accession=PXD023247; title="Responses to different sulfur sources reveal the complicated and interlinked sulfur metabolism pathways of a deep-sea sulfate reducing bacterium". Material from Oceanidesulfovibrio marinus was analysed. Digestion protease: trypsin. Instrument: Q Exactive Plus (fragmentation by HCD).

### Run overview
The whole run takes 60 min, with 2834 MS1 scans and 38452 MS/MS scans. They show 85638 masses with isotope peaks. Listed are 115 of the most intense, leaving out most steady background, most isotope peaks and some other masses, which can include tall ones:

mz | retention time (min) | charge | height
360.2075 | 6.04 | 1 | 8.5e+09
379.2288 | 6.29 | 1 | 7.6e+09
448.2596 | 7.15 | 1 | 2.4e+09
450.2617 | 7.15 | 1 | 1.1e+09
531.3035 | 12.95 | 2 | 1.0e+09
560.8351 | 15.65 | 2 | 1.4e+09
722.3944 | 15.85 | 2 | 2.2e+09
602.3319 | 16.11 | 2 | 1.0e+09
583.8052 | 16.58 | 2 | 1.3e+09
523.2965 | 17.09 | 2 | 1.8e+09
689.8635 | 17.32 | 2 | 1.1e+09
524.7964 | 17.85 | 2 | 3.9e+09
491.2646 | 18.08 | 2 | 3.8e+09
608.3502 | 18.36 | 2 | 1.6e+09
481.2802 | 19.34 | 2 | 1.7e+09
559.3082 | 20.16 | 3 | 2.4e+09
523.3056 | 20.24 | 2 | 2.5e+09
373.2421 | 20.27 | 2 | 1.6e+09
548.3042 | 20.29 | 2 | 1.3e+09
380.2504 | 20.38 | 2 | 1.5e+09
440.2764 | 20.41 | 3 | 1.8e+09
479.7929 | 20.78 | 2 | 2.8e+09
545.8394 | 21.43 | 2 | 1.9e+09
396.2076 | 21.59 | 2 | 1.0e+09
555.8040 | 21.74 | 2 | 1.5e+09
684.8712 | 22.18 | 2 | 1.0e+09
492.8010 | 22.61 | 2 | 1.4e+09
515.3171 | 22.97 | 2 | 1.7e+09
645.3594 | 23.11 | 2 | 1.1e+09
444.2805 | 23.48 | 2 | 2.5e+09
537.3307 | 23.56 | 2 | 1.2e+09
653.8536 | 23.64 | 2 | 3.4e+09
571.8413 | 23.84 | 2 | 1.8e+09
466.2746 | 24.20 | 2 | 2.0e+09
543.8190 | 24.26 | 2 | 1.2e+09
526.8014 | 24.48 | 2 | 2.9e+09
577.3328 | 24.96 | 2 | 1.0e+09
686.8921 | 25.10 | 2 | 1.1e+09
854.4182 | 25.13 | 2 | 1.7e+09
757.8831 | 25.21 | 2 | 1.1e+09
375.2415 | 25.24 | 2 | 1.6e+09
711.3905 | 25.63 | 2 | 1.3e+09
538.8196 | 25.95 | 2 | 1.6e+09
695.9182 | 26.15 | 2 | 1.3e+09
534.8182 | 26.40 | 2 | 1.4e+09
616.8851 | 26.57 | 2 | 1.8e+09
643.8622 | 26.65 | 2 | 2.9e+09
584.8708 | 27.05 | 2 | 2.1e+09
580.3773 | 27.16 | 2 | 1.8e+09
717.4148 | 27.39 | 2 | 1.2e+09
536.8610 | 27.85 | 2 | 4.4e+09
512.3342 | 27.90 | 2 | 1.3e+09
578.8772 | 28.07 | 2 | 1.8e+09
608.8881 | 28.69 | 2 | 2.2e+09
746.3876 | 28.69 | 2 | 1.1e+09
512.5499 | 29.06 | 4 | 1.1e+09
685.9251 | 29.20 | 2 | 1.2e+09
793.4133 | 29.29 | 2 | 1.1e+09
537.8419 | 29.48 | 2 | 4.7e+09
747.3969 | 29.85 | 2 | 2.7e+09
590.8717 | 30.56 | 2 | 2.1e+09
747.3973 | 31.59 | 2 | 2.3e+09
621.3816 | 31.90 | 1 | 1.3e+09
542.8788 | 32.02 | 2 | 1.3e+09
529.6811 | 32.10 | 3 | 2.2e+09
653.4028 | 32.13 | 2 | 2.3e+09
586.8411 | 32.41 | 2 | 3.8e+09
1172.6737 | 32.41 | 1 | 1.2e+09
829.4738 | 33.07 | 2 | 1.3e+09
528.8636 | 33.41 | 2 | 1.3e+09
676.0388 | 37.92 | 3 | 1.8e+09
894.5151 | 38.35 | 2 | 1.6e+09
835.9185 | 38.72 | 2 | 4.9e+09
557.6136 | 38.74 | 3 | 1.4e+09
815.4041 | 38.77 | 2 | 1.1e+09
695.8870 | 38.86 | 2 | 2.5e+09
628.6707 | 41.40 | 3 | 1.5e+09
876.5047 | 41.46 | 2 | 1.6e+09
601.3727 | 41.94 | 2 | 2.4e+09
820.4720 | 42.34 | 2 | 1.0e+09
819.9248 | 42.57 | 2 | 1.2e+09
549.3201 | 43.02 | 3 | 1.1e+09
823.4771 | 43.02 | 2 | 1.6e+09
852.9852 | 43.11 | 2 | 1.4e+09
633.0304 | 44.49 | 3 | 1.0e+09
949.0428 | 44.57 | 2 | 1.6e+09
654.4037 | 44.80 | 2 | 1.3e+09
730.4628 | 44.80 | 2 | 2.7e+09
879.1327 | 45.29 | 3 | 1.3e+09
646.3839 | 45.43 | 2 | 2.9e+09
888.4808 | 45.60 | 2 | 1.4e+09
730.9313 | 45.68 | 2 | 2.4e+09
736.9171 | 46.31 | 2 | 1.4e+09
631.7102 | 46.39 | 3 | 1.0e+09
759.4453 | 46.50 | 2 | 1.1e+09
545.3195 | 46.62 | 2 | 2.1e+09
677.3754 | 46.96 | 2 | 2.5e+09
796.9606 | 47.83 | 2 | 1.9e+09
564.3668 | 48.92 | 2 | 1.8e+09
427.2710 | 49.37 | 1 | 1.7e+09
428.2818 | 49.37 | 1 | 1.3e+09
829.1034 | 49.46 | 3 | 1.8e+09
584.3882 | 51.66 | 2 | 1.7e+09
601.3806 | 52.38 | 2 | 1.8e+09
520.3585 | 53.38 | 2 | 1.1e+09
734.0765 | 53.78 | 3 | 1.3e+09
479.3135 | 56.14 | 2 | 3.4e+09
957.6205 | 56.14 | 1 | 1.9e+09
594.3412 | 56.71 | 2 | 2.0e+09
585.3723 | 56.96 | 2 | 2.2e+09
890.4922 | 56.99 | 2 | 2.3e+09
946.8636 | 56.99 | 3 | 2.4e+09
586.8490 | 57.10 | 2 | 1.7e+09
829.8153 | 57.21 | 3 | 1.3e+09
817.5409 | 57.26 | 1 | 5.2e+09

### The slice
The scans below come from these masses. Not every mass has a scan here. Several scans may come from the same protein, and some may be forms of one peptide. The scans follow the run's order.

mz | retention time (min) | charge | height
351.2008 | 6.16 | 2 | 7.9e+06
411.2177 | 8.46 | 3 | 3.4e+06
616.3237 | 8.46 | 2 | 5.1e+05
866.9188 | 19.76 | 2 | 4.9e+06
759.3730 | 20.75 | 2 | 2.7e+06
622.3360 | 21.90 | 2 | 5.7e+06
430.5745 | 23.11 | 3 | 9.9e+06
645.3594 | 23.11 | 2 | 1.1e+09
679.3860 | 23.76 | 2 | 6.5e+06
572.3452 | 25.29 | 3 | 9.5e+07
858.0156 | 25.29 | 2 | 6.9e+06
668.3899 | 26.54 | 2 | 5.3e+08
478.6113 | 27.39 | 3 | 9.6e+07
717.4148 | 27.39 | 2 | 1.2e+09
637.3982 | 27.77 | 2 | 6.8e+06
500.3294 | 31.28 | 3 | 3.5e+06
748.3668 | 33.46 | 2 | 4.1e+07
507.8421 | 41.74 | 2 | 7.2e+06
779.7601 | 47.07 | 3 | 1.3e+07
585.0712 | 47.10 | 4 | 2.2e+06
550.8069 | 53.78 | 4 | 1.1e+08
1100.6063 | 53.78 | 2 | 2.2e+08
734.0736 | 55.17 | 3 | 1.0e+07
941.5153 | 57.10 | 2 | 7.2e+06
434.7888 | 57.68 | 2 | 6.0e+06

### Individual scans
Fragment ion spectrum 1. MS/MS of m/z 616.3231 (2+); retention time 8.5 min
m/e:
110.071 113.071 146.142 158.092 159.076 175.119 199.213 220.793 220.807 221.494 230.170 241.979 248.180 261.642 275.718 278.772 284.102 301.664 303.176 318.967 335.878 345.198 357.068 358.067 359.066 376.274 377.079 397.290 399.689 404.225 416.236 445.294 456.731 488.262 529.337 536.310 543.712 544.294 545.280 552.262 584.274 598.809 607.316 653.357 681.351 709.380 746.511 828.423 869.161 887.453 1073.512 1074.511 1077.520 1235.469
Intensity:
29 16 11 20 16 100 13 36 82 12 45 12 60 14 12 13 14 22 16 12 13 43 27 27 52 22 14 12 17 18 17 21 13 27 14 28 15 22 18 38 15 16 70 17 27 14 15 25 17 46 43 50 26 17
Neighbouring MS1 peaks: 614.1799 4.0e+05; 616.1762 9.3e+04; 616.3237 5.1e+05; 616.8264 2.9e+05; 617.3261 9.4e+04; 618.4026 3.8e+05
ID: [+229.1629]-DAQHFTQR
Confidence: very high
Close rivals: -
From: Periplasmic [NiFe] hydrogenase large subunit (DQK91_07035, A0A6P1ZIP9)
Annotated peaks:
175.119  y(1)+
607.316  precursor-H2O++
887.453  y(7)+
230.170  intact tag
345.198  b(1)+
110.071  imm H
681.351  b(4)+
828.423  b(5)+
544.294  b(3)+
158.092  y(1)-NH3+
404.225  y(3)+
653.357  a(4)+
416.236  b(2)+
303.176  y(2)+
456.731  b(6)-NH3++

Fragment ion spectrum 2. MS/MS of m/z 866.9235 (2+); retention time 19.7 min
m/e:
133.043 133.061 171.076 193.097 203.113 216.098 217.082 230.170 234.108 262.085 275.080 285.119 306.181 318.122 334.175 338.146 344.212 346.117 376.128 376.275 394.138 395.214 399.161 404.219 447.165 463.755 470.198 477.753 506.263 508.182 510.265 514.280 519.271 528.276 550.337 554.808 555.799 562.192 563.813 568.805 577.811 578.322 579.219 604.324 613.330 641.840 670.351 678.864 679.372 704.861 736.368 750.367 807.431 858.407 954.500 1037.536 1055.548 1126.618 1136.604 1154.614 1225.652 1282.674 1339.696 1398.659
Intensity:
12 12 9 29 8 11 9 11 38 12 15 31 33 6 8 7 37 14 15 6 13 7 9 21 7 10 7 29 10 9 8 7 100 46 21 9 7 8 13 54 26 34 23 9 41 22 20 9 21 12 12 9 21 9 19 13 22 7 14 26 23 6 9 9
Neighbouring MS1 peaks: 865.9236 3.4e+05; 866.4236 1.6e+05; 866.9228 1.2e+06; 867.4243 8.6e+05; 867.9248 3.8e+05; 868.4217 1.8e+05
ID: [+229.1629]-NPHTQFTVAGGC[+57.0215]TN
Confidence: high
Close rivals: -
From: Periplasmic [NiFe] hydrogenase large subunit (DQK91_07035, A0A6P1ZIP9)
Annotated peaks:
519.271  b(7)-H2O++
568.805  b(8)-H2O++
528.276  b(7)++
613.330  b(9)++
234.108  y(2)+
344.212  b(1)+
578.322  b(3)+
1154.614  b(8)+
577.811  b(8)++
579.219  y(6)+
1225.652  b(9)+
1055.548  b(7)+
641.840  b(10)++
807.431  b(5)+
679.372  b(4)+
670.351  b(11)++
954.500  b(6)+
275.080  int(GGC[+57.0215])
376.128  y(3)-H2O+
346.117  int(AGGC[+57.0215])
1136.604  b(8)-H2O+
1037.536  b(7)-H2O+
394.138  y(3)+
262.085  int(C[+57.0215]T)
133.043  imm C(cam)
133.061  y(1)+
216.098  y(2)-H2O+
230.170  intact tag
604.324  b(9)-H2O++
508.182  y(5)+
858.407  precursor-NH3++
217.082  y(2)-NH3+
1339.696  b(11)+
750.367  b(12)++
562.192  y(6)-NH3+
1126.618  a(8)+
1282.674  b(10)+

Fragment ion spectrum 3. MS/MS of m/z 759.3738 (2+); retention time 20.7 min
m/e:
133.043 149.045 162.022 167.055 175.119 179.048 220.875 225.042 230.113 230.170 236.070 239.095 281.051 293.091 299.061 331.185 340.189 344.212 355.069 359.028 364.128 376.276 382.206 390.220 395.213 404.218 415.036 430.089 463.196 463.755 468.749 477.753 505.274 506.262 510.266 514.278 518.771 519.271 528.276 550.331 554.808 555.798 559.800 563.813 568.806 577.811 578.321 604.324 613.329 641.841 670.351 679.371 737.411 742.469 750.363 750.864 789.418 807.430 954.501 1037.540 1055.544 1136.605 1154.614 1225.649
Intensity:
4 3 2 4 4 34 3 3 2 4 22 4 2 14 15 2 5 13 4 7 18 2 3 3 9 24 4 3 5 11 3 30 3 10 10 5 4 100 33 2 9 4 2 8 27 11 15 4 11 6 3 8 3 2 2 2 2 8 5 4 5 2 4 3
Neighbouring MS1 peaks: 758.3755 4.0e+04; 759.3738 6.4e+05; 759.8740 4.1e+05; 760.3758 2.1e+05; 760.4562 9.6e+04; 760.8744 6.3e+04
Compared with scan 2, the neutral mass is about 215.10 Da lighter. Shared peaks include scan 2's b(7)+, b(7)++, b(8)+, b(8)++, b(9)+, b(9)++, b(10)++ and b(11)++. Moved by the same mass: that scan's y(5)+ to 293.091 (y(3)+ here), y(6)+ to 364.128 (y(4)+ here).
ID: [+229.1629]-NPHTQFTVAGGC[+57.0215]
Confidence: very high
Close rivals: -
From: Periplasmic [NiFe] hydrogenase large subunit (DQK91_07035, A0A6P1ZIP9)
Annotated peaks:
519.271  b(7)-H2O++
179.048  y(1)+
528.276  b(7)++
477.753  b(6)++
568.806  b(8)-H2O++
236.070  y(2)+
364.128  y(4)+
578.321  b(3)+
293.091  y(3)+
344.212  b(1)+
577.811  b(8)++
613.329  b(9)++
807.430  b(5)+
679.371  b(4)+
641.841  b(10)++
954.501  b(6)+
1055.544  b(7)+
463.196  y(5)+
604.324  b(9)-H2O++
230.170  intact tag
1154.614  b(8)+
1037.540  b(7)-H2O+
133.043  imm C(cam)
468.749  b(6)-H2O++
670.351  b(11)++
1225.649  b(9)+
550.331  a(3)+
750.864  precursor-NH3++
230.113  int(TQ)
1136.605  b(8)-H2O+
789.418  b(5)-H2O+
750.363  precursor-H2O++

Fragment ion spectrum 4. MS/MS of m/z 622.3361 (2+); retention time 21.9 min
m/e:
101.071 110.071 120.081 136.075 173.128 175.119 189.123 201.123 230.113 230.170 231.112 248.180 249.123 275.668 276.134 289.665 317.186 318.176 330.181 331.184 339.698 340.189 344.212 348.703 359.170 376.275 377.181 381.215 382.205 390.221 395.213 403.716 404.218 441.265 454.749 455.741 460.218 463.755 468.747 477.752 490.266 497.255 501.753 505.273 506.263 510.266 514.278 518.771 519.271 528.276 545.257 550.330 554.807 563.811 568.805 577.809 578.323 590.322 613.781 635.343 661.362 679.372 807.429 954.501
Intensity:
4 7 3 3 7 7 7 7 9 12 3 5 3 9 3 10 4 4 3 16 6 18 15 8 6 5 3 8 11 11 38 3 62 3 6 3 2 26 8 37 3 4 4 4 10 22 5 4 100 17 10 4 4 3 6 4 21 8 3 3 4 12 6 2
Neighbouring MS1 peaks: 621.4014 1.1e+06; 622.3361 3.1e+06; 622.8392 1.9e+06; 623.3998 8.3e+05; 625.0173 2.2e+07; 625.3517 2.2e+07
Compared with scan 3, the neutral mass is about 274.08 Da lighter. The peaks in common include that scan's b(1)+, b(3)+, b(4)+, b(5)+, b(6)+, b(6)++, b(7)++ and b(8)++. Shifted by that mass: that scan's y(5)+ to 189.123 (y(2)+ here).
ID: [+229.1629]-NPHTQFTVA
Confidence: very high
Close rivals: -
From: Periplasmic [NiFe] hydrogenase large subunit (DQK91_07035, A0A6P1ZIP9)
Annotated peaks:
519.271  b(7)-H2O++
404.218  b(5)++
395.213  b(5)-H2O++
477.752  b(6)++
578.323  b(3)+
340.189  b(4)++
528.276  b(7)++
331.184  b(4)-H2O++
344.212  b(1)+
230.170  intact tag
679.372  b(4)+
230.113  int(TQ)
468.747  b(6)-H2O++
201.123  int(TV)
173.128  int(TV-CO)
189.123  y(2)+
110.071  imm H
807.429  b(5)+
568.805  b(8)-H2O++
359.170  int(TQF-H2O)
550.330  a(3)+
101.071  imm Q
577.809  b(8)++
661.362  b(4)-H2O+
120.081  imm F
377.181  int(TQF)
231.112  int(FT-H2O)
441.265  b(2)+
276.134  int(QF)
249.123  int(FT)
954.501  b(6)+

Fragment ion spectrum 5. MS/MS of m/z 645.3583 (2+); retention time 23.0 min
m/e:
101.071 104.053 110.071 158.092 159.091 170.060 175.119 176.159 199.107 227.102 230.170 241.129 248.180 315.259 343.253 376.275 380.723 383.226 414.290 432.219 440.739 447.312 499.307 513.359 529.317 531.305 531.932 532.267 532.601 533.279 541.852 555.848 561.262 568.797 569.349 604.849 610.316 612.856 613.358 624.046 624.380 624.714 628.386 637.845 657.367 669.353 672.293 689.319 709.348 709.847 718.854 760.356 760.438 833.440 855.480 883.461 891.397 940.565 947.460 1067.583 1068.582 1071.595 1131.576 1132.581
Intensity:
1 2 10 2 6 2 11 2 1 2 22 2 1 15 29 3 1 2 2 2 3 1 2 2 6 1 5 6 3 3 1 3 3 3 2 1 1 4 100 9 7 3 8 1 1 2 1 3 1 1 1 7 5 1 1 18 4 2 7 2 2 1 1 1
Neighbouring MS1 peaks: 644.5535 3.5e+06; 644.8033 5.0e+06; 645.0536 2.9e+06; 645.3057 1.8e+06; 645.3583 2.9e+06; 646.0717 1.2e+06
ID: [+229.1629]-IPENATIM[+15.9949]R
Confidence: very high
Close rivals: -
From: Periplasmic [NiFe] hydrogenase large subunit (DQK91_07035, A0A6P1ZIP9)
Annotated peaks:
613.358  precursor-CH4SO++
343.253  b(1)+
230.170  intact tag
883.461  y(8)-CH4SO+
315.259  a(1)+
175.119  y(1)+
947.460  y(8)+
104.053  imm M
158.092  y(1)-NH3+
569.349  b(3)+
657.367  y(6)-CH4SO+
855.480  b(6)+

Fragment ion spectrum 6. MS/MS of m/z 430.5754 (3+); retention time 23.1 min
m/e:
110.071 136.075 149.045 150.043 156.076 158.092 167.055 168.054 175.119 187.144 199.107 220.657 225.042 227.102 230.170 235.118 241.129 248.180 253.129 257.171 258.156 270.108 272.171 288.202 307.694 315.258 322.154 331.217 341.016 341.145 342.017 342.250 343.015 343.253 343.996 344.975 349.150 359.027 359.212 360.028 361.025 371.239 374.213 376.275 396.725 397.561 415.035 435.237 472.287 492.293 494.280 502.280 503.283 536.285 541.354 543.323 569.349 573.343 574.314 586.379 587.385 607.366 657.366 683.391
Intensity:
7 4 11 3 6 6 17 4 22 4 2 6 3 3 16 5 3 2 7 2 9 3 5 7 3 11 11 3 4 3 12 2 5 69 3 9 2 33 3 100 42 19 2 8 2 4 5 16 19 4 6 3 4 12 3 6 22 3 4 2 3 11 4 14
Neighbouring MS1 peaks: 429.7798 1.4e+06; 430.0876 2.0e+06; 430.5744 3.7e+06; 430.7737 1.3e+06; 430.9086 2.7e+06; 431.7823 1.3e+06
Same neutral mass as scan 5, in a different charge state and at about the same time. The peaks in common include that scan's b(1)+, b(3)+ and y(1)+.
ID: [+229.1629]-IPENATIM[+15.9949]R
Confidence: very high
Close rivals: -
From: Periplasmic [NiFe] hydrogenase large subunit (DQK91_07035, A0A6P1ZIP9)
Annotated peaks:
343.253  b(1)+
569.349  b(3)+
175.119  y(1)+
472.287  y(4)-CH4SO+
371.239  y(3)-CH4SO+
230.170  intact tag
435.237  y(3)+
683.391  b(4)+
536.285  y(4)+
315.258  a(1)+
322.154  y(2)+
258.156  y(2)-CH4SO+
543.323  y(5)-CH4SO+
158.092  y(1)-NH3+
657.366  y(6)-CH4SO+
341.145  int(PEN)
541.354  a(3)+
241.129  y(6)+++

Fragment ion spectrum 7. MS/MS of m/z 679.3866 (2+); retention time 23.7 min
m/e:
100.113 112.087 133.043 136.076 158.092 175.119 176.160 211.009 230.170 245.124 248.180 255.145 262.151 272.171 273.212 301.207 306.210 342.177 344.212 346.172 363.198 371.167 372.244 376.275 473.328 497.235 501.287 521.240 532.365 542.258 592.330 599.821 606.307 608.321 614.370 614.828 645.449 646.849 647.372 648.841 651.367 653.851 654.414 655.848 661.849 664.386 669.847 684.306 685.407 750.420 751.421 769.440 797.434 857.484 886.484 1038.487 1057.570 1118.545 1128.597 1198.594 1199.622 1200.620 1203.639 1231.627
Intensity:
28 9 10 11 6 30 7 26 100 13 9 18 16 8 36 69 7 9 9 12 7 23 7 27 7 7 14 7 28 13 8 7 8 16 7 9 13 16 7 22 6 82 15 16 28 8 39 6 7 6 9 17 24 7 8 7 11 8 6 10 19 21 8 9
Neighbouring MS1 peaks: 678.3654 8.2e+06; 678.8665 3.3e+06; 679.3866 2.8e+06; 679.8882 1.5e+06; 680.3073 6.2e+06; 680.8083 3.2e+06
ID: [+229.1629]-AAEIANSISPR
Confidence: very high
Close rivals: -
From: Periplasmic [NiFe] hydrogenase large subunit (DQK91_07035, A0A6P1ZIP9)
Annotated peaks:
230.170  intact tag
301.207  b(1)+
273.212  a(1)+
175.119  y(1)+
255.145  y(2)-NH3+
501.287  b(3)+
1057.570  y(10)+
342.177  y(3)-NH3+
112.087  imm R-NH3
886.484  b(7)+
272.171  y(2)+
614.370  b(4)+
857.484  y(8)+
372.244  b(2)+
685.407  b(5)+
158.092  y(1)-NH3+

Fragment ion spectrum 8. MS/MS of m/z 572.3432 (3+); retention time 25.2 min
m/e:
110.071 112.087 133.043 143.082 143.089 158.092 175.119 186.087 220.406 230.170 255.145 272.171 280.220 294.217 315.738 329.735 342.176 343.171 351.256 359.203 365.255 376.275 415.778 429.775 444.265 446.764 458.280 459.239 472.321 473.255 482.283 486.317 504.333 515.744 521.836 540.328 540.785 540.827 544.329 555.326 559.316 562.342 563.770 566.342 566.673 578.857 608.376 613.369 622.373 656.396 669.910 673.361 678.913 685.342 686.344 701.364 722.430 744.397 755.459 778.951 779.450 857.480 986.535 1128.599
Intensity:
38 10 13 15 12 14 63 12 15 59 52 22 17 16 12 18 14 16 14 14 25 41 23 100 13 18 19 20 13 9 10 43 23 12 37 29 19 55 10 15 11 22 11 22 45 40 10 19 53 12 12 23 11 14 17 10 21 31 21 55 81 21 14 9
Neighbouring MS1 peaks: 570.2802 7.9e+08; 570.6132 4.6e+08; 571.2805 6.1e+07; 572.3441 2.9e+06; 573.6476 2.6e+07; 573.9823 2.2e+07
Against scan 7, the neutral mass is about 357.25 Da heavier. Shared peaks include that scan's y(1)+, y(2)+ and y(8)+.
ID: [+229.1629]-K[+229.1629]AAEIANSISPR
Confidence: high
Close rivals: -
From: Periplasmic [NiFe] hydrogenase large subunit (DQK91_07035, A0A6P1ZIP9)
Annotated peaks:
429.775  b(4)++
175.119  y(1)+
230.170  intact tag
622.373  b(8)++
255.145  y(2)-NH3+
566.673  precursor-NH3+++
486.317  b(5)++
578.857  b(7)++
521.836  b(6)++
744.397  y(7)+
365.255  b(3)++
673.361  y(6)+
272.171  y(2)+
566.342  precursor-H2O+++
857.480  y(8)+
722.430  b(10)++
613.369  b(8)-H2O++
329.735  b(2)++
294.217  b(1)++
143.082  int(AA)
359.203  y(3)+
158.092  y(1)-NH3+
342.176  y(3)-NH3+
669.910  b(9)-H2O++
186.087  int(AN)
559.316  y(5)+
678.913  b(9)++
112.087  imm R-NH3
1128.599  y(11)+

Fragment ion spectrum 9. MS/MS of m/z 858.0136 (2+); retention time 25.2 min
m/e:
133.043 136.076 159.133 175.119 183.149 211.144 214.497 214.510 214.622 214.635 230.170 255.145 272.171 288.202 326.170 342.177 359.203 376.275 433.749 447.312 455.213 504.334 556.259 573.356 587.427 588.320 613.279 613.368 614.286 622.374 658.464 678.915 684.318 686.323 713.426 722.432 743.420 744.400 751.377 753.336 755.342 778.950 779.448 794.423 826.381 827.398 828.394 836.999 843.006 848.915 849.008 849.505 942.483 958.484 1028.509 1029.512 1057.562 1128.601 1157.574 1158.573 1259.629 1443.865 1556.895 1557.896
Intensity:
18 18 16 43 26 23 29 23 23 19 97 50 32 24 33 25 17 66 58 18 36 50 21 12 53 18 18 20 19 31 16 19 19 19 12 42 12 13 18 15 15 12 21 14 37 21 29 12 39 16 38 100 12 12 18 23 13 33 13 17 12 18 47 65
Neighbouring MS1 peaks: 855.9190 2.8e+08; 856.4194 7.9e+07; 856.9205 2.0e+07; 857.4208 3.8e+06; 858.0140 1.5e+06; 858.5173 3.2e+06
Same neutral mass as scan 8, in a different charge state and at about the same time. Recurring here: that scan's b(8)++, b(9)++, b(10)++, y(1)+, y(2)+, y(3)+, y(7)+ and y(11)+.
ID: [+229.1629]-K[+229.1629]AAEIANSISPR
Confidence: very high
Close rivals: -
From: Periplasmic [NiFe] hydrogenase large subunit (DQK91_07035, A0A6P1ZIP9)
Annotated peaks:
849.505  precursor-NH3++
230.170  intact tag
587.427  b(1)+
255.145  y(2)-NH3+
175.119  y(1)+
722.432  b(10)++
849.008  precursor-H2O++
1128.601  y(11)+
272.171  y(2)+
622.374  b(8)++
342.177  y(3)-NH3+
613.368  b(8)-H2O++
678.915  b(9)++
1443.865  b(10)+
359.203  y(3)+
658.464  b(2)+
744.400  y(7)+
1057.562  y(10)+
713.426  b(10)-H2O++

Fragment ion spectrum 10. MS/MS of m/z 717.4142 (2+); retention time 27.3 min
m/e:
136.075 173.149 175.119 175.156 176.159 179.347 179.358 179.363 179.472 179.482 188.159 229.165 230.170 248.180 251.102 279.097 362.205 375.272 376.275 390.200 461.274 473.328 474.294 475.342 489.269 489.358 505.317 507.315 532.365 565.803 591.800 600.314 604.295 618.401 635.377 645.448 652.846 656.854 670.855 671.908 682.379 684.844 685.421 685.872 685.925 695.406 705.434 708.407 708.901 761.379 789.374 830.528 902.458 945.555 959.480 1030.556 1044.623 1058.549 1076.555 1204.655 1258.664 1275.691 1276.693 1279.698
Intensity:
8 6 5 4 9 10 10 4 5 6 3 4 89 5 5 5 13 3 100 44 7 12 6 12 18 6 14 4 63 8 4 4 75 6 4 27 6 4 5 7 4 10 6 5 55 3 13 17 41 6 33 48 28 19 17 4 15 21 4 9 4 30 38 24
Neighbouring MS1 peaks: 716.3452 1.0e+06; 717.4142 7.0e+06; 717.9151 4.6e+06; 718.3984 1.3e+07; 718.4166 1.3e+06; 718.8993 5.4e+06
ID: [+229.1629]-C[+57.0215]VDNAIGVK[+229.1629]
Confidence: very high
Close rivals: -
From: Periplasmic [NiFe] hydrogenase large subunit (DQK91_07035, A0A6P1ZIP9)
Annotated peaks:
376.275  y(1)+
230.170  intact tag
604.295  b(3)+
532.365  y(3)+
830.528  y(6)+
390.200  b(1)+
708.901  precursor-NH3++
789.374  b(5)+
902.458  b(6)+
645.448  y(4)+
1058.549  b(8)+
945.555  y(7)+
489.269  b(2)+
959.480  b(7)+
708.407  precursor-H2O++
1044.623  y(8)+
362.205  a(1)+
475.342  y(2)+
461.274  a(2)+
761.379  a(5)+
1030.556  a(8)+

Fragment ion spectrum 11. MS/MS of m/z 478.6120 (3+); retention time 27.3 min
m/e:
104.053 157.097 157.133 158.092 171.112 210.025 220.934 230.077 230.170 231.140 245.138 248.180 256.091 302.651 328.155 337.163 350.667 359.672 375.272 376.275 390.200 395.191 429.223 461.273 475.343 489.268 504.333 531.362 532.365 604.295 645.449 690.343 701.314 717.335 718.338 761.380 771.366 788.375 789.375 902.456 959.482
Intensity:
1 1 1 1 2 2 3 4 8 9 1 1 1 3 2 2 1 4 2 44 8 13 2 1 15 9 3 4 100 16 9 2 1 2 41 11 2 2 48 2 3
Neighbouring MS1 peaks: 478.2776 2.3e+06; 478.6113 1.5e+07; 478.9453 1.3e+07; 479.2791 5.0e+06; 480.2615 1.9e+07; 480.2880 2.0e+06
The same neutral mass as scan 10, in a different charge state and at about the same time. The peaks in common include that scan's b(3)+, b(5)+, b(6)+, b(7)+, y(1)+, y(2)+, y(3)+ and y(4)+.
ID: [+229.1629]-C[+57.0215]VDNAIGVK[+229.1629]
Confidence: very high
Close rivals: -
From: Periplasmic [NiFe] hydrogenase large subunit (DQK91_07035, A0A6P1ZIP9)
Annotated peaks:
532.365  y(3)+
789.375  b(5)+
376.275  y(1)+
718.338  b(4)+
604.295  b(3)+
475.343  y(2)+
761.380  a(5)+
645.449  y(4)+
489.268  b(2)+
230.170  intact tag
390.200  b(1)+
230.077  int(DN)
959.482  b(7)+
171.112  int(IG)
771.366  b(5)-H2O+
902.456  b(6)+
690.343  a(4)+
701.314  b(4)-NH3+
157.097  int(GV)
461.273  a(2)+

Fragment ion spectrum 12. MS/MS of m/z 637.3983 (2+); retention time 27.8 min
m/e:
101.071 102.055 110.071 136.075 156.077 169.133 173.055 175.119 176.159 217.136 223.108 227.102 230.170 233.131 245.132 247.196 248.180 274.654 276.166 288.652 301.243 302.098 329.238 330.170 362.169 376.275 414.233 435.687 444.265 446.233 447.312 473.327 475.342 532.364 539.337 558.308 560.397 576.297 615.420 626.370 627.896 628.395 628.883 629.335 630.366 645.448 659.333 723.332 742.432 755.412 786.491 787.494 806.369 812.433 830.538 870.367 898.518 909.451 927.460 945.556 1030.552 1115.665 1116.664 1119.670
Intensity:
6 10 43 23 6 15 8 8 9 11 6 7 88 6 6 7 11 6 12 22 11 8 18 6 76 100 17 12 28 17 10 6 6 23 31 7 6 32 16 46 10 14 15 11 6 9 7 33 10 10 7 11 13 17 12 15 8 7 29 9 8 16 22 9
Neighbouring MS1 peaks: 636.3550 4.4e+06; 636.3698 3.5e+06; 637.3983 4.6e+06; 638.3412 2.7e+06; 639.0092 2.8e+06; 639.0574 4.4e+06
Compared with scan 10, the neutral mass is about 160.03 Da lighter. Shared peaks include that scan's y(1)+, y(2)+, y(3)+, y(4)+ and y(7)+. Shifted by that mass: scan 10's b(2)+ to 329.238 (b(1)+ here), b(3)+ to 444.265 (b(2)+ here), b(6)+ to 742.432 (b(5)+ here), b(8)+ to 898.518 (b(7)+ here).
ID: [+229.1629]-VDNAIGVK[+229.1629]
Confidence: very high
Close rivals: -
From: Periplasmic [NiFe] hydrogenase large subunit (DQK91_07035, A0A6P1ZIP9)
Annotated peaks:
376.275  y(1)+
230.170  intact tag
444.265  b(2)+
532.364  y(3)+
329.238  b(1)+
628.883  precursor-NH3++
628.395  precursor-H2O++
301.243  a(1)+
742.432  b(5)+
945.556  y(7)+
645.448  y(4)+
898.518  b(7)+
558.308  b(3)+
475.342  y(2)+

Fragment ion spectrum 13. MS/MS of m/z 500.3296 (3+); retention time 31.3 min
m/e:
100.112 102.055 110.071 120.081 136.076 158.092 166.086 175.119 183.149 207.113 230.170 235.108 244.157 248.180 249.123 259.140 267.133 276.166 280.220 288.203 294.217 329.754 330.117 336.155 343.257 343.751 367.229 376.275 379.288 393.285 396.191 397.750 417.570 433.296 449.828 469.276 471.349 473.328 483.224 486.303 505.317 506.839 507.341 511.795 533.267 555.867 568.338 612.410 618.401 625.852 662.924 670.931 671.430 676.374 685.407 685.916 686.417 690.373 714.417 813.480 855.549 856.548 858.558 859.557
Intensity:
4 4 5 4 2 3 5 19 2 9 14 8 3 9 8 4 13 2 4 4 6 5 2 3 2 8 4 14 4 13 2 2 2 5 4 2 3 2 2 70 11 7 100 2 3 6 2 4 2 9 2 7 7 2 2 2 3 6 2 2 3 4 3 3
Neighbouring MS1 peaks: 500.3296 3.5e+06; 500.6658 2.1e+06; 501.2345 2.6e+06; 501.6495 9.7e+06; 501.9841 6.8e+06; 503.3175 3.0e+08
ID: [+229.1629]-K[+229.1629]VVIDPITR
Confidence: very high
Close rivals: -
From: Periplasmic [NiFe] hydrogenase large subunit (DQK91_07035, A0A6P1ZIP9)
Annotated peaks:
507.341  b(5)++
486.303  y(4)+
175.119  y(1)+
230.170  intact tag
393.285  b(3)++
343.751  b(2)++
294.217  b(1)++
555.867  b(6)++
449.828  b(4)++
612.410  b(7)++
259.140  y(2)-NH3+
158.092  y(1)-NH3+
714.417  y(6)+
469.276  y(4)-NH3+
276.166  y(2)+
813.480  y(7)+

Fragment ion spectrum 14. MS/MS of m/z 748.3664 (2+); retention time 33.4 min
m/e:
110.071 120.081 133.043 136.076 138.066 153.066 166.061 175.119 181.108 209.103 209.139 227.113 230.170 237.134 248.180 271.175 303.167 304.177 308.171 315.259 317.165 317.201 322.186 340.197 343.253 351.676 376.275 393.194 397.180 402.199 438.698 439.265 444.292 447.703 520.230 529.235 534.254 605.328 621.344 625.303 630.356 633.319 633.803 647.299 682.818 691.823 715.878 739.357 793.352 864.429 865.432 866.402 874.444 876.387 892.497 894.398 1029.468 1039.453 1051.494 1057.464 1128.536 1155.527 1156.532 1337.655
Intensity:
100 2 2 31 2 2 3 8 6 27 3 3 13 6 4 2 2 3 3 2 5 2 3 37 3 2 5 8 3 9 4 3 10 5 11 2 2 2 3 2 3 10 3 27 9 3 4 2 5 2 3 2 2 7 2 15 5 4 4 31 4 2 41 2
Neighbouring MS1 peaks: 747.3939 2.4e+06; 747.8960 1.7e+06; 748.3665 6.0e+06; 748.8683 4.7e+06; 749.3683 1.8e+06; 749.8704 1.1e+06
ID: [+229.1629]-SC[+57.0215]GVC[+57.0215]TYVHAL
Confidence: very high
Close rivals: -
From: Periplasmic [NiFe] hydrogenase large subunit (DQK91_07035, A0A6P1ZIP9)
Annotated peaks:
110.071  imm H
1156.532  b(8)+
340.197  y(3)+
136.076  imm Y
1057.464  b(7)+
647.299  b(9)++
209.103  int(HA)
894.398  b(6)+
230.170  intact tag
633.319  b(4)+
682.818  b(10)++
876.387  b(6)-H2O+
181.108  int(HA-CO)
237.134  int(VH)
793.352  b(5)+
1029.468  a(7)+
1128.536  a(8)+
1039.453  b(7)-H2O+
308.171  int(VHA)
209.139  int(VH-CO)
439.265  y(4)+
322.186  y(3)-H2O+
317.201  b(1)+
534.254  b(3)+
605.328  a(4)+
739.357  precursor-H2O++
133.043  imm C(cam)
866.402  a(6)+

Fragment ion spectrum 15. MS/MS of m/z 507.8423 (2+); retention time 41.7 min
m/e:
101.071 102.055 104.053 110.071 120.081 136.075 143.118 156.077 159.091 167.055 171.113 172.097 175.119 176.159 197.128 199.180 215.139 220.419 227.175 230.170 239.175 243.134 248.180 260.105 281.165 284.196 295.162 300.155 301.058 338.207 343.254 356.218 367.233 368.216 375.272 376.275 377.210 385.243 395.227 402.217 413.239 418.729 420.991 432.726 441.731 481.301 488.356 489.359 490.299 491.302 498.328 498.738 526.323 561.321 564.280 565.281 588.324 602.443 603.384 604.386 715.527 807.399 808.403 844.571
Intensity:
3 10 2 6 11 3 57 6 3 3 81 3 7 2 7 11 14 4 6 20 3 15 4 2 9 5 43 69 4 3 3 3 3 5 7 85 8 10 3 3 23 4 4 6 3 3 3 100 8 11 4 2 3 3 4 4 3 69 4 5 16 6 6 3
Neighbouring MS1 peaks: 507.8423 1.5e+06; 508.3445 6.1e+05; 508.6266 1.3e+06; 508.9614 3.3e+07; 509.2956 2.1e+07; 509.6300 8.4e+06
ID: GLEIILK[+229.1629]
Confidence: high
Close rivals: -
From: Periplasmic [NiFe] hydrogenase large subunit (DQK91_07035, A0A6P1ZIP9)
Annotated peaks:
489.359  y(2)+
376.275  y(1)+
171.113  b(2)+
300.155  b(3)+
602.443  y(3)+
143.118  a(2)+
413.239  b(4)+
230.170  intact tag
715.527  y(4)+
243.134  int(LE)
215.139  int(LE-CO)
199.180  int(II-CO)
102.055  imm E
385.243  a(4)+
227.175  int(II)
498.328  a(5)+
338.207  int(LEI-H2O)
844.571  y(5)+
526.323  b(5)+
356.218  int(LEI)
395.227  b(4)-H2O+

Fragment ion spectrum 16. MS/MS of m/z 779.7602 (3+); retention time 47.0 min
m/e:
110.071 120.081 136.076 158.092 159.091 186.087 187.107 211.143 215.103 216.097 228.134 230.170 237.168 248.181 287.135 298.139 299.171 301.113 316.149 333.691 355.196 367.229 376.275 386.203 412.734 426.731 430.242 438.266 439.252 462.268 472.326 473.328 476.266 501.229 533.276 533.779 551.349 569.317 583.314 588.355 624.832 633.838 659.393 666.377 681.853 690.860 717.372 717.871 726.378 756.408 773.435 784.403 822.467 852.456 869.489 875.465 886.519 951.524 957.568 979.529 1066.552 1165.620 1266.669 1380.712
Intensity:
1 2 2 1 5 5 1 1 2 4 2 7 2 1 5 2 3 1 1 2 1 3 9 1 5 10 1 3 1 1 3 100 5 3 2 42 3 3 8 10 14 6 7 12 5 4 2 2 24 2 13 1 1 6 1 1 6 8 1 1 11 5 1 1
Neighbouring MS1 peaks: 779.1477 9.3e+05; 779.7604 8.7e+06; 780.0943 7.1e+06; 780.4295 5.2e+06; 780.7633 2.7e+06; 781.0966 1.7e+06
ID: [+229.1629]-HALDWVDVTNALNADPK[+229.1629]
Confidence: very high
Close rivals: -
From: Periplasmic [NiFe] hydrogenase large subunit (DQK91_07035, A0A6P1ZIP9)
Annotated peaks:
473.328  y(2)+
533.779  b(7)++
726.378  b(11)++
624.832  b(9)-H2O++
773.435  y(5)+
666.377  b(4)+
1066.552  b(7)+
426.731  b(5)++
588.355  y(3)+
376.275  y(1)+
951.524  b(6)+
583.314  b(8)++
659.393  y(4)+
230.170  intact tag
852.456  b(5)+
886.519  y(6)+
633.838  b(9)++
287.135  int(TNA)
681.853  b(10)-H2O++
476.266  b(6)++
1165.620  b(8)+
159.091  imm W
186.087  int(NA)
690.860  b(10)++
216.097  int(TN)
551.349  b(3)+
438.266  b(2)+
367.229  b(1)+
299.171  int(NAL)
717.871  b(11)-NH3++
215.103  int(VD)
228.134  int(LN)
717.372  b(11)-H2O++
237.168  y(2)++
756.408  y(5)-NH3+
333.691  b(4)++
298.139  int(DVT-H2O)
158.092  int(NA-CO)
187.107  int(VD-CO)
875.465  b(14)++
386.203  int(VTNA)
1380.712  b(10)+
869.489  y(6)-NH3+
110.071  imm H
316.149  int(DVT)
1266.669  b(9)+
301.113  int(NAD)

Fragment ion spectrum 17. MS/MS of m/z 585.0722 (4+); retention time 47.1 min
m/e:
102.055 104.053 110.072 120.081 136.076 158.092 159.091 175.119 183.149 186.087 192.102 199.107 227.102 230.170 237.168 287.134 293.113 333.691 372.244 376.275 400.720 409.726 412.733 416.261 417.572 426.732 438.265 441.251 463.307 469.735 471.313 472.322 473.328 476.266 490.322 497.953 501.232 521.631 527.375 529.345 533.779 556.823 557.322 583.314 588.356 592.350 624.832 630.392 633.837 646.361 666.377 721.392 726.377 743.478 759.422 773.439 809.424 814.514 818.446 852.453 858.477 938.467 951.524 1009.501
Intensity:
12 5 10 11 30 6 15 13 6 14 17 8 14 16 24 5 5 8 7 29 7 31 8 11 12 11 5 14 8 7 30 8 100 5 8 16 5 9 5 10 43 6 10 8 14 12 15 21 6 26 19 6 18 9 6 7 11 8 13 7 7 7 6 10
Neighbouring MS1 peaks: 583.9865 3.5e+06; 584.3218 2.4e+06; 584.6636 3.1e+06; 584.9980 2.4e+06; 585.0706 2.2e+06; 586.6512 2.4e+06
Same neutral mass as scan 16, in a different charge state and at about the same time. The peaks in common include scan 16's b(8)++, b(9)++, b(11)++, y(1)+, y(2)+, y(2)++, y(3)+ and y(5)+.
ID: [+229.1629]-HALDWVDVTNALNADPK[+229.1629]
Confidence: very high
Close rivals: -
From: Periplasmic [NiFe] hydrogenase large subunit (DQK91_07035, A0A6P1ZIP9)
Annotated peaks:
473.328  y(2)+
533.779  b(7)++
376.275  y(1)+
237.168  y(2)++
666.377  b(4)+
726.377  b(11)++
230.170  intact tag
159.091  imm W
624.832  b(9)-H2O++
186.087  int(NA)
588.356  y(3)+
426.732  b(5)++
110.072  imm H
583.314  b(8)++
333.691  b(4)++
852.453  b(5)+
773.439  y(5)+
951.524  b(6)+
633.837  b(9)++
158.092  int(NA-CO)
287.134  int(TNA)
438.265  b(2)+
476.266  b(6)++

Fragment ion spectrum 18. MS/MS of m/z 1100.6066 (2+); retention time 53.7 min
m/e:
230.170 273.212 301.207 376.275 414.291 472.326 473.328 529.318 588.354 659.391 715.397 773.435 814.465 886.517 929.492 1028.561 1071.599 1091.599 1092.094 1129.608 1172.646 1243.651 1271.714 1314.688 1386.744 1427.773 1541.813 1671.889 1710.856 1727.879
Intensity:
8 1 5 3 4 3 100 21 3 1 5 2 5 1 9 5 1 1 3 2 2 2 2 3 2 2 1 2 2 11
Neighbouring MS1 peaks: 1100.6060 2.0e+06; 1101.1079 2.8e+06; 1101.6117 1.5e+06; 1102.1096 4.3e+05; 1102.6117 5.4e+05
Compared with scan 16, the neutral mass is about 137.06 Da lighter. Recurring here: that scan's y(1)+, y(2)+, y(3)+, y(4)+, y(5)+ and y(6)+. Shifted by that mass: scan 16's b(2)+ to 301.207 (b(1)+ here), b(3)+ to 414.291 (b(2)+ here), b(4)+ to 529.318 (b(3)+ here), b(5)+ to 715.397 (b(4)+ here), b(6)+ to 814.465 (b(5)+ here).
ID: [+229.1629]-ALDWVDVTNALNADPK[+229.1629]
Confidence: very high
Close rivals: -
From: Periplasmic [NiFe] hydrogenase large subunit (DQK91_07035, A0A6P1ZIP9)
Annotated peaks:
473.328  y(2)+
529.318  b(3)+
1727.879  b(14)+
929.492  b(6)+
230.170  intact tag
814.465  b(5)+
301.207  b(1)+
715.397  b(4)+
1028.561  b(7)+
414.291  b(2)+
588.354  y(3)+
1092.094  precursor-NH3++
376.275  y(1)+
1314.688  b(10)+
773.435  y(5)+
1172.646  y(9)+
1129.608  b(8)+
1271.714  y(10)+
1671.889  y(13)+
1427.773  b(11)+
1386.744  y(11)+
1710.856  b(14)-NH3+
1243.651  b(9)+
659.391  y(4)+
886.517  y(6)+
1071.599  y(8)+
1091.599  precursor-H2O++
273.212  a(1)+
1541.813  b(12)+

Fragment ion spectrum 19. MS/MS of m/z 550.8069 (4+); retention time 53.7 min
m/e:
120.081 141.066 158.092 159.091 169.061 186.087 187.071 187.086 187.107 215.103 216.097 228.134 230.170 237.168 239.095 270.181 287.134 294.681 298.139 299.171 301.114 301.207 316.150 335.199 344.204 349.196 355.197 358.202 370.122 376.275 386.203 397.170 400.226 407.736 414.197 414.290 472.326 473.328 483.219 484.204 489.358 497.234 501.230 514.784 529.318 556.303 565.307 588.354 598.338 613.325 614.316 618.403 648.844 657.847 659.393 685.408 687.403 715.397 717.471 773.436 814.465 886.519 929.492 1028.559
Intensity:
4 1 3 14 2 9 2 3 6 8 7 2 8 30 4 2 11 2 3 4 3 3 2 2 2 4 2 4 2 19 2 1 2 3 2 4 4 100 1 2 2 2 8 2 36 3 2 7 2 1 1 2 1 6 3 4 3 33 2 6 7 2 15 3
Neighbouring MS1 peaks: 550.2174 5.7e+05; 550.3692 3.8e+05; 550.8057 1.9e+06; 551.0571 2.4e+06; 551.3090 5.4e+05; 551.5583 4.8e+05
The same neutral mass as scan 18, at another charge and at about the same time. The peaks in common include scan 18's b(6)+, b(7)+, y(1)+, y(2)+, y(3)+, y(4)+, y(5)+ and y(6)+.
ID: [+229.1629]-ALDWVDVTNALNADPK[+229.1629]
Confidence: very high
Close rivals: -
From: Periplasmic [NiFe] hydrogenase large subunit (DQK91_07035, A0A6P1ZIP9)
Annotated peaks:
473.328  y(2)+
529.318  b(3)+
715.397  b(4)+
237.168  y(2)++
376.275  y(1)+
929.492  b(6)+
159.091  imm W
287.134  int(TNA)
186.087  int(NA)
230.170  intact tag
215.103  int(VD)
588.354  y(3)+
216.097  int(TN)
814.465  b(5)+
187.107  int(VD-CO)
773.436  y(5)+
299.171  int(NAL)
414.290  b(2)+
659.393  y(4)+
158.092  int(NA-CO)
298.139  int(DVT-H2O)
301.114  int(NAD)
301.207  b(1)+
687.403  a(4)+
1028.559  b(7)+
228.134  int(LN)
886.519  y(6)+
386.203  int(VTNA)
414.197  int(LNAD)
316.150  int(DVT)
187.071  int(AD)
294.681  y(3)++

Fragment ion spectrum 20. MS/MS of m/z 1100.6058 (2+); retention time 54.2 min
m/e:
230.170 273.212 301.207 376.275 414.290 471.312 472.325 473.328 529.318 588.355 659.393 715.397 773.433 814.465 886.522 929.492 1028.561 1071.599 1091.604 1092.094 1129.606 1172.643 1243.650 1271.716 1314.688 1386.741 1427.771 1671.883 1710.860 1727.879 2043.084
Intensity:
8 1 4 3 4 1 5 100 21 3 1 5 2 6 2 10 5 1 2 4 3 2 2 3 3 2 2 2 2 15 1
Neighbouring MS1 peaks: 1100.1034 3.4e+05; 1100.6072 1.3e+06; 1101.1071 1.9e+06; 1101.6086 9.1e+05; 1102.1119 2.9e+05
Same neutral mass as scan 19, in a different charge state. The peaks in common include that scan's b(6)+, b(7)+, y(1)+, y(2)+, y(3)+, y(4)+, y(5)+ and y(6)+.
ID: [+229.1629]-ALDWVDVTNALNADPK[+229.1629]
Confidence: very high
Close rivals: -
From: Periplasmic [NiFe] hydrogenase large subunit (DQK91_07035, A0A6P1ZIP9)
Annotated peaks:
473.328  y(2)+
529.318  b(3)+
1727.879  b(14)+
929.492  b(6)+
230.170  intact tag
814.465  b(5)+
715.397  b(4)+
1028.561  b(7)+
1092.094  precursor-NH3++
301.207  b(1)+
414.290  b(2)+
376.275  y(1)+
588.355  y(3)+
1271.716  y(10)+
1314.688  b(10)+
1129.606  b(8)+
1671.883  y(13)+
1427.771  b(11)+
773.433  y(5)+
1386.741  y(11)+
1091.604  precursor-H2O++
1172.643  y(9)+
1710.860  b(14)-NH3+
886.522  y(6)+
1243.650  b(9)+
1071.599  y(8)+
659.393  y(4)+
273.212  a(1)+

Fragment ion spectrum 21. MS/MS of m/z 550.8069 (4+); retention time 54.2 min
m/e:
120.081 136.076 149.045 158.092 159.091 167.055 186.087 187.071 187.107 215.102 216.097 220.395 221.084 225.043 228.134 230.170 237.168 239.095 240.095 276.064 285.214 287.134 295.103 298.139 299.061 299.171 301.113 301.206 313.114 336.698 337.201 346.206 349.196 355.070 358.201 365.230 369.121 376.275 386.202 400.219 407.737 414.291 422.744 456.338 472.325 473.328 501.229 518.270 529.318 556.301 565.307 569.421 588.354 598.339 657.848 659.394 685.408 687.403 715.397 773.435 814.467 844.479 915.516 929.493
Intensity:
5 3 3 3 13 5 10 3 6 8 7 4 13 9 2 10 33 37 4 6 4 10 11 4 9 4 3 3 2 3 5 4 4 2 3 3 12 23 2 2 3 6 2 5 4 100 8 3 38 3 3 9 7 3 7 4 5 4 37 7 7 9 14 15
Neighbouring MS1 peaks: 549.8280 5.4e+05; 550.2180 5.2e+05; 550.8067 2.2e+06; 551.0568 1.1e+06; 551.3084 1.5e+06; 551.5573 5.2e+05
Same precursor as scan 19. Shared peaks include that scan's b(5)+, b(6)+, y(1)+, y(2)+, y(2)++, y(3)+, y(4)+ and y(5)+.
ID: [+229.1629]-ALDWVDVTNALNADPK[+229.1629]
Confidence: very high
Close rivals: -
From: Periplasmic [NiFe] hydrogenase large subunit (DQK91_07035, A0A6P1ZIP9)
Annotated peaks:
473.328  y(2)+
529.318  b(3)+
715.397  b(4)+
237.168  y(2)++
376.275  y(1)+
929.493  b(6)+
159.091  imm W
230.170  intact tag
287.134  int(TNA)
186.087  int(NA)
215.102  int(VD)
814.467  b(5)+
216.097  int(TN)
588.354  y(3)+
773.435  y(5)+
187.107  int(VD-CO)
414.291  b(2)+
659.394  y(4)+
299.171  int(NAL)
687.403  a(4)+
301.113  int(NAD)
301.206  b(1)+
158.092  int(NA-CO)
187.071  int(AD)
228.134  int(LN)
400.219  int(TNAL)
386.202  int(VTNA)

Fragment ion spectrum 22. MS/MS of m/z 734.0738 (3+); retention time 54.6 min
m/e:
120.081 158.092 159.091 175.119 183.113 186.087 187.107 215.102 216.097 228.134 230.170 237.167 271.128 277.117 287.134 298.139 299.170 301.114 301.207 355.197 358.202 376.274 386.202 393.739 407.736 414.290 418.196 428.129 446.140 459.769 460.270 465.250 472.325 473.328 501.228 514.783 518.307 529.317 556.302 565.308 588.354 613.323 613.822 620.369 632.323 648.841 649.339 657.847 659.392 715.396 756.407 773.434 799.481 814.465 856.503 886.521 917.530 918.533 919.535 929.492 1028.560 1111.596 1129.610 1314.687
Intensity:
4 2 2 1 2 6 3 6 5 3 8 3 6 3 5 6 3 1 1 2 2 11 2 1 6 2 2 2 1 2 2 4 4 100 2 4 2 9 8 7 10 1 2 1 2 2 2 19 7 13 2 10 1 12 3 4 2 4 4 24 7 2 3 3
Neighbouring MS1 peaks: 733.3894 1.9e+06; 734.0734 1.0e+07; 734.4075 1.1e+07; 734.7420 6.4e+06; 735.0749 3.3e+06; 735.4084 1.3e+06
The same neutral mass as scan 18, in a different charge state. The peaks in common include that scan's b(8)+, b(10)+, y(1)+, y(2)+, y(3)+, y(4)+, y(5)+ and y(6)+.
ID: [+229.1629]-ALDWVDVTNALNADPK[+229.1629]
Confidence: very high
Close rivals: -
From: Periplasmic [NiFe] hydrogenase large subunit (DQK91_07035, A0A6P1ZIP9)
Annotated peaks:
473.328  y(2)+
929.492  b(6)+
715.396  b(4)+
814.465  b(5)+
376.274  y(1)+
588.354  y(3)+
773.434  y(5)+
529.317  b(3)+
230.170  intact tag
1028.560  b(7)+
659.392  y(4)+
215.102  int(VD)
186.087  int(NA)
287.134  int(TNA)
216.097  int(TN)
886.521  y(6)+
237.167  y(2)++
187.107  int(VD-CO)
228.134  int(LN)
299.170  int(NAL)
1314.687  b(10)+
1129.610  b(8)+
1111.596  b(8)-H2O+
158.092  int(NA-CO)
756.407  y(5)-NH3+
414.290  b(2)+
386.202  int(VTNA)
159.091  imm W
301.207  b(1)+
301.114  int(NAD)

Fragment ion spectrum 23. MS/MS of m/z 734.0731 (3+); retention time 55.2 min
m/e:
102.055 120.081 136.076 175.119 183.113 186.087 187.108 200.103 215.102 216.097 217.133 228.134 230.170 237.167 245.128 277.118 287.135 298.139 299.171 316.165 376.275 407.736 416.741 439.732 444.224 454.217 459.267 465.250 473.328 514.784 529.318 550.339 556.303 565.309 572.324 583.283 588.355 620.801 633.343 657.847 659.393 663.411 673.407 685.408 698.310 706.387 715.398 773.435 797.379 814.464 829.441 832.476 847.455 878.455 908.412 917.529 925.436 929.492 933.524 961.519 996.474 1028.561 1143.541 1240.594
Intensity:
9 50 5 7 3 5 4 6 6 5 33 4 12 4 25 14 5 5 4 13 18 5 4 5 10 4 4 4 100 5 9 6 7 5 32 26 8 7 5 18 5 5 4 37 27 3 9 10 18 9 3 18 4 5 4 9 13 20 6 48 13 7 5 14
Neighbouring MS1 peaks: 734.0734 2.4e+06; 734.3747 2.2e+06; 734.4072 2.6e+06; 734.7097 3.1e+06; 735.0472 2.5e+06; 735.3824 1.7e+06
The same neutral mass as scan 20, at another charge. Recurring here: that scan's b(5)+, b(6)+, b(7)+, y(1)+, y(2)+, y(3)+, y(4)+ and y(5)+.
ID: [+229.1629]-ALDWVDVTNALNADPK[+229.1629]
Confidence: very high
Close rivals: -
From: Periplasmic [NiFe] hydrogenase large subunit (DQK91_07035, A0A6P1ZIP9)
Annotated peaks:
473.328  y(2)+
929.492  b(6)+
376.275  y(1)+
230.170  intact tag
773.435  y(5)+
529.318  b(3)+
814.464  b(5)+
715.398  b(4)+
588.355  y(3)+
1028.561  b(7)+
287.135  int(TNA)
659.393  y(4)+
237.167  y(2)++
299.171  int(NAL)

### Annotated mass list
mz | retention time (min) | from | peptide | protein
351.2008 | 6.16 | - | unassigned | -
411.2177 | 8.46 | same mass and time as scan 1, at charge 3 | [+229.1629]-DAQHFTQR | Periplasmic [NiFe] hydrogenase large subunit (A0A6P1ZIP9)
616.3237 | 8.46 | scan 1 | [+229.1629]-DAQHFTQR | Periplasmic [NiFe] hydrogenase large subunit (A0A6P1ZIP9)
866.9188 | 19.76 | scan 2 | [+229.1629]-NPHTQFTVAGGC[+57.0215]TN | Periplasmic [NiFe] hydrogenase large subunit (A0A6P1ZIP9)
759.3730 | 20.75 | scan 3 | [+229.1629]-NPHTQFTVAGGC[+57.0215] | Periplasmic [NiFe] hydrogenase large subunit (A0A6P1ZIP9)
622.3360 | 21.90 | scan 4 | [+229.1629]-NPHTQFTVA | Periplasmic [NiFe] hydrogenase large subunit (A0A6P1ZIP9)
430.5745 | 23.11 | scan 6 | [+229.1629]-IPENATIM[+15.9949]R | Periplasmic [NiFe] hydrogenase large subunit (A0A6P1ZIP9)
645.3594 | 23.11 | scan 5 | [+229.1629]-IPENATIM[+15.9949]R | Periplasmic [NiFe] hydrogenase large subunit (A0A6P1ZIP9)
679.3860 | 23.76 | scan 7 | [+229.1629]-AAEIANSISPR | Periplasmic [NiFe] hydrogenase large subunit (A0A6P1ZIP9)
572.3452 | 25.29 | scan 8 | [+229.1629]-K[+229.1629]AAEIANSISPR | Periplasmic [NiFe] hydrogenase large subunit (A0A6P1ZIP9)
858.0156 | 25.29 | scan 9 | [+229.1629]-K[+229.1629]AAEIANSISPR | Periplasmic [NiFe] hydrogenase large subunit (A0A6P1ZIP9)
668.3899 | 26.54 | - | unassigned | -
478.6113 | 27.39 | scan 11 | [+229.1629]-C[+57.0215]VDNAIGVK[+229.1629] | Periplasmic [NiFe] hydrogenase large subunit (A0A6P1ZIP9)
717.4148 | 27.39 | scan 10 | [+229.1629]-C[+57.0215]VDNAIGVK[+229.1629] | Periplasmic [NiFe] hydrogenase large subunit (A0A6P1ZIP9)
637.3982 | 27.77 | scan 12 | [+229.1629]-VDNAIGVK[+229.1629] | Periplasmic [NiFe] hydrogenase large subunit (A0A6P1ZIP9)
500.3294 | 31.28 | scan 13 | [+229.1629]-K[+229.1629]VVIDPITR | Periplasmic [NiFe] hydrogenase large subunit (A0A6P1ZIP9)
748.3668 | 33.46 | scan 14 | [+229.1629]-SC[+57.0215]GVC[+57.0215]TYVHAL | Periplasmic [NiFe] hydrogenase large subunit (A0A6P1ZIP9)
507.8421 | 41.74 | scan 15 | GLEIILK[+229.1629] | Periplasmic [NiFe] hydrogenase large subunit (A0A6P1ZIP9)
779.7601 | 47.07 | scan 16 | [+229.1629]-HALDWVDVTNALNADPK[+229.1629] | Periplasmic [NiFe] hydrogenase large subunit (A0A6P1ZIP9)
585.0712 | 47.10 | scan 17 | [+229.1629]-HALDWVDVTNALNADPK[+229.1629] | Periplasmic [NiFe] hydrogenase large subunit (A0A6P1ZIP9)
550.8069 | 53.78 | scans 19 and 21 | [+229.1629]-ALDWVDVTNALNADPK[+229.1629] | Periplasmic [NiFe] hydrogenase large subunit (A0A6P1ZIP9)
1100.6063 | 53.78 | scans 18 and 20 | [+229.1629]-ALDWVDVTNALNADPK[+229.1629] | Periplasmic [NiFe] hydrogenase large subunit (A0A6P1ZIP9)
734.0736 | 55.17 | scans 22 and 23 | [+229.1629]-ALDWVDVTNALNADPK[+229.1629] | Periplasmic [NiFe] hydrogenase large subunit (A0A6P1ZIP9)
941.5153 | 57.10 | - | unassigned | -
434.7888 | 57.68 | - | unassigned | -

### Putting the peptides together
- Scans 1, 2, 3, 4, 5, 6, 7, 8, 9, 10, 11, 12, 13, 14, 15, 16, 17, 18, 19, 20, 21, 22 and 23: 14 peptides of Periplasmic [NiFe] hydrogenase large subunit (DQK91_07035, A0A6P1ZIP9). These scans cover residues 11-19, 47-53, 59-77, 82-99, 119-147 and 220-233 of its 554 residues.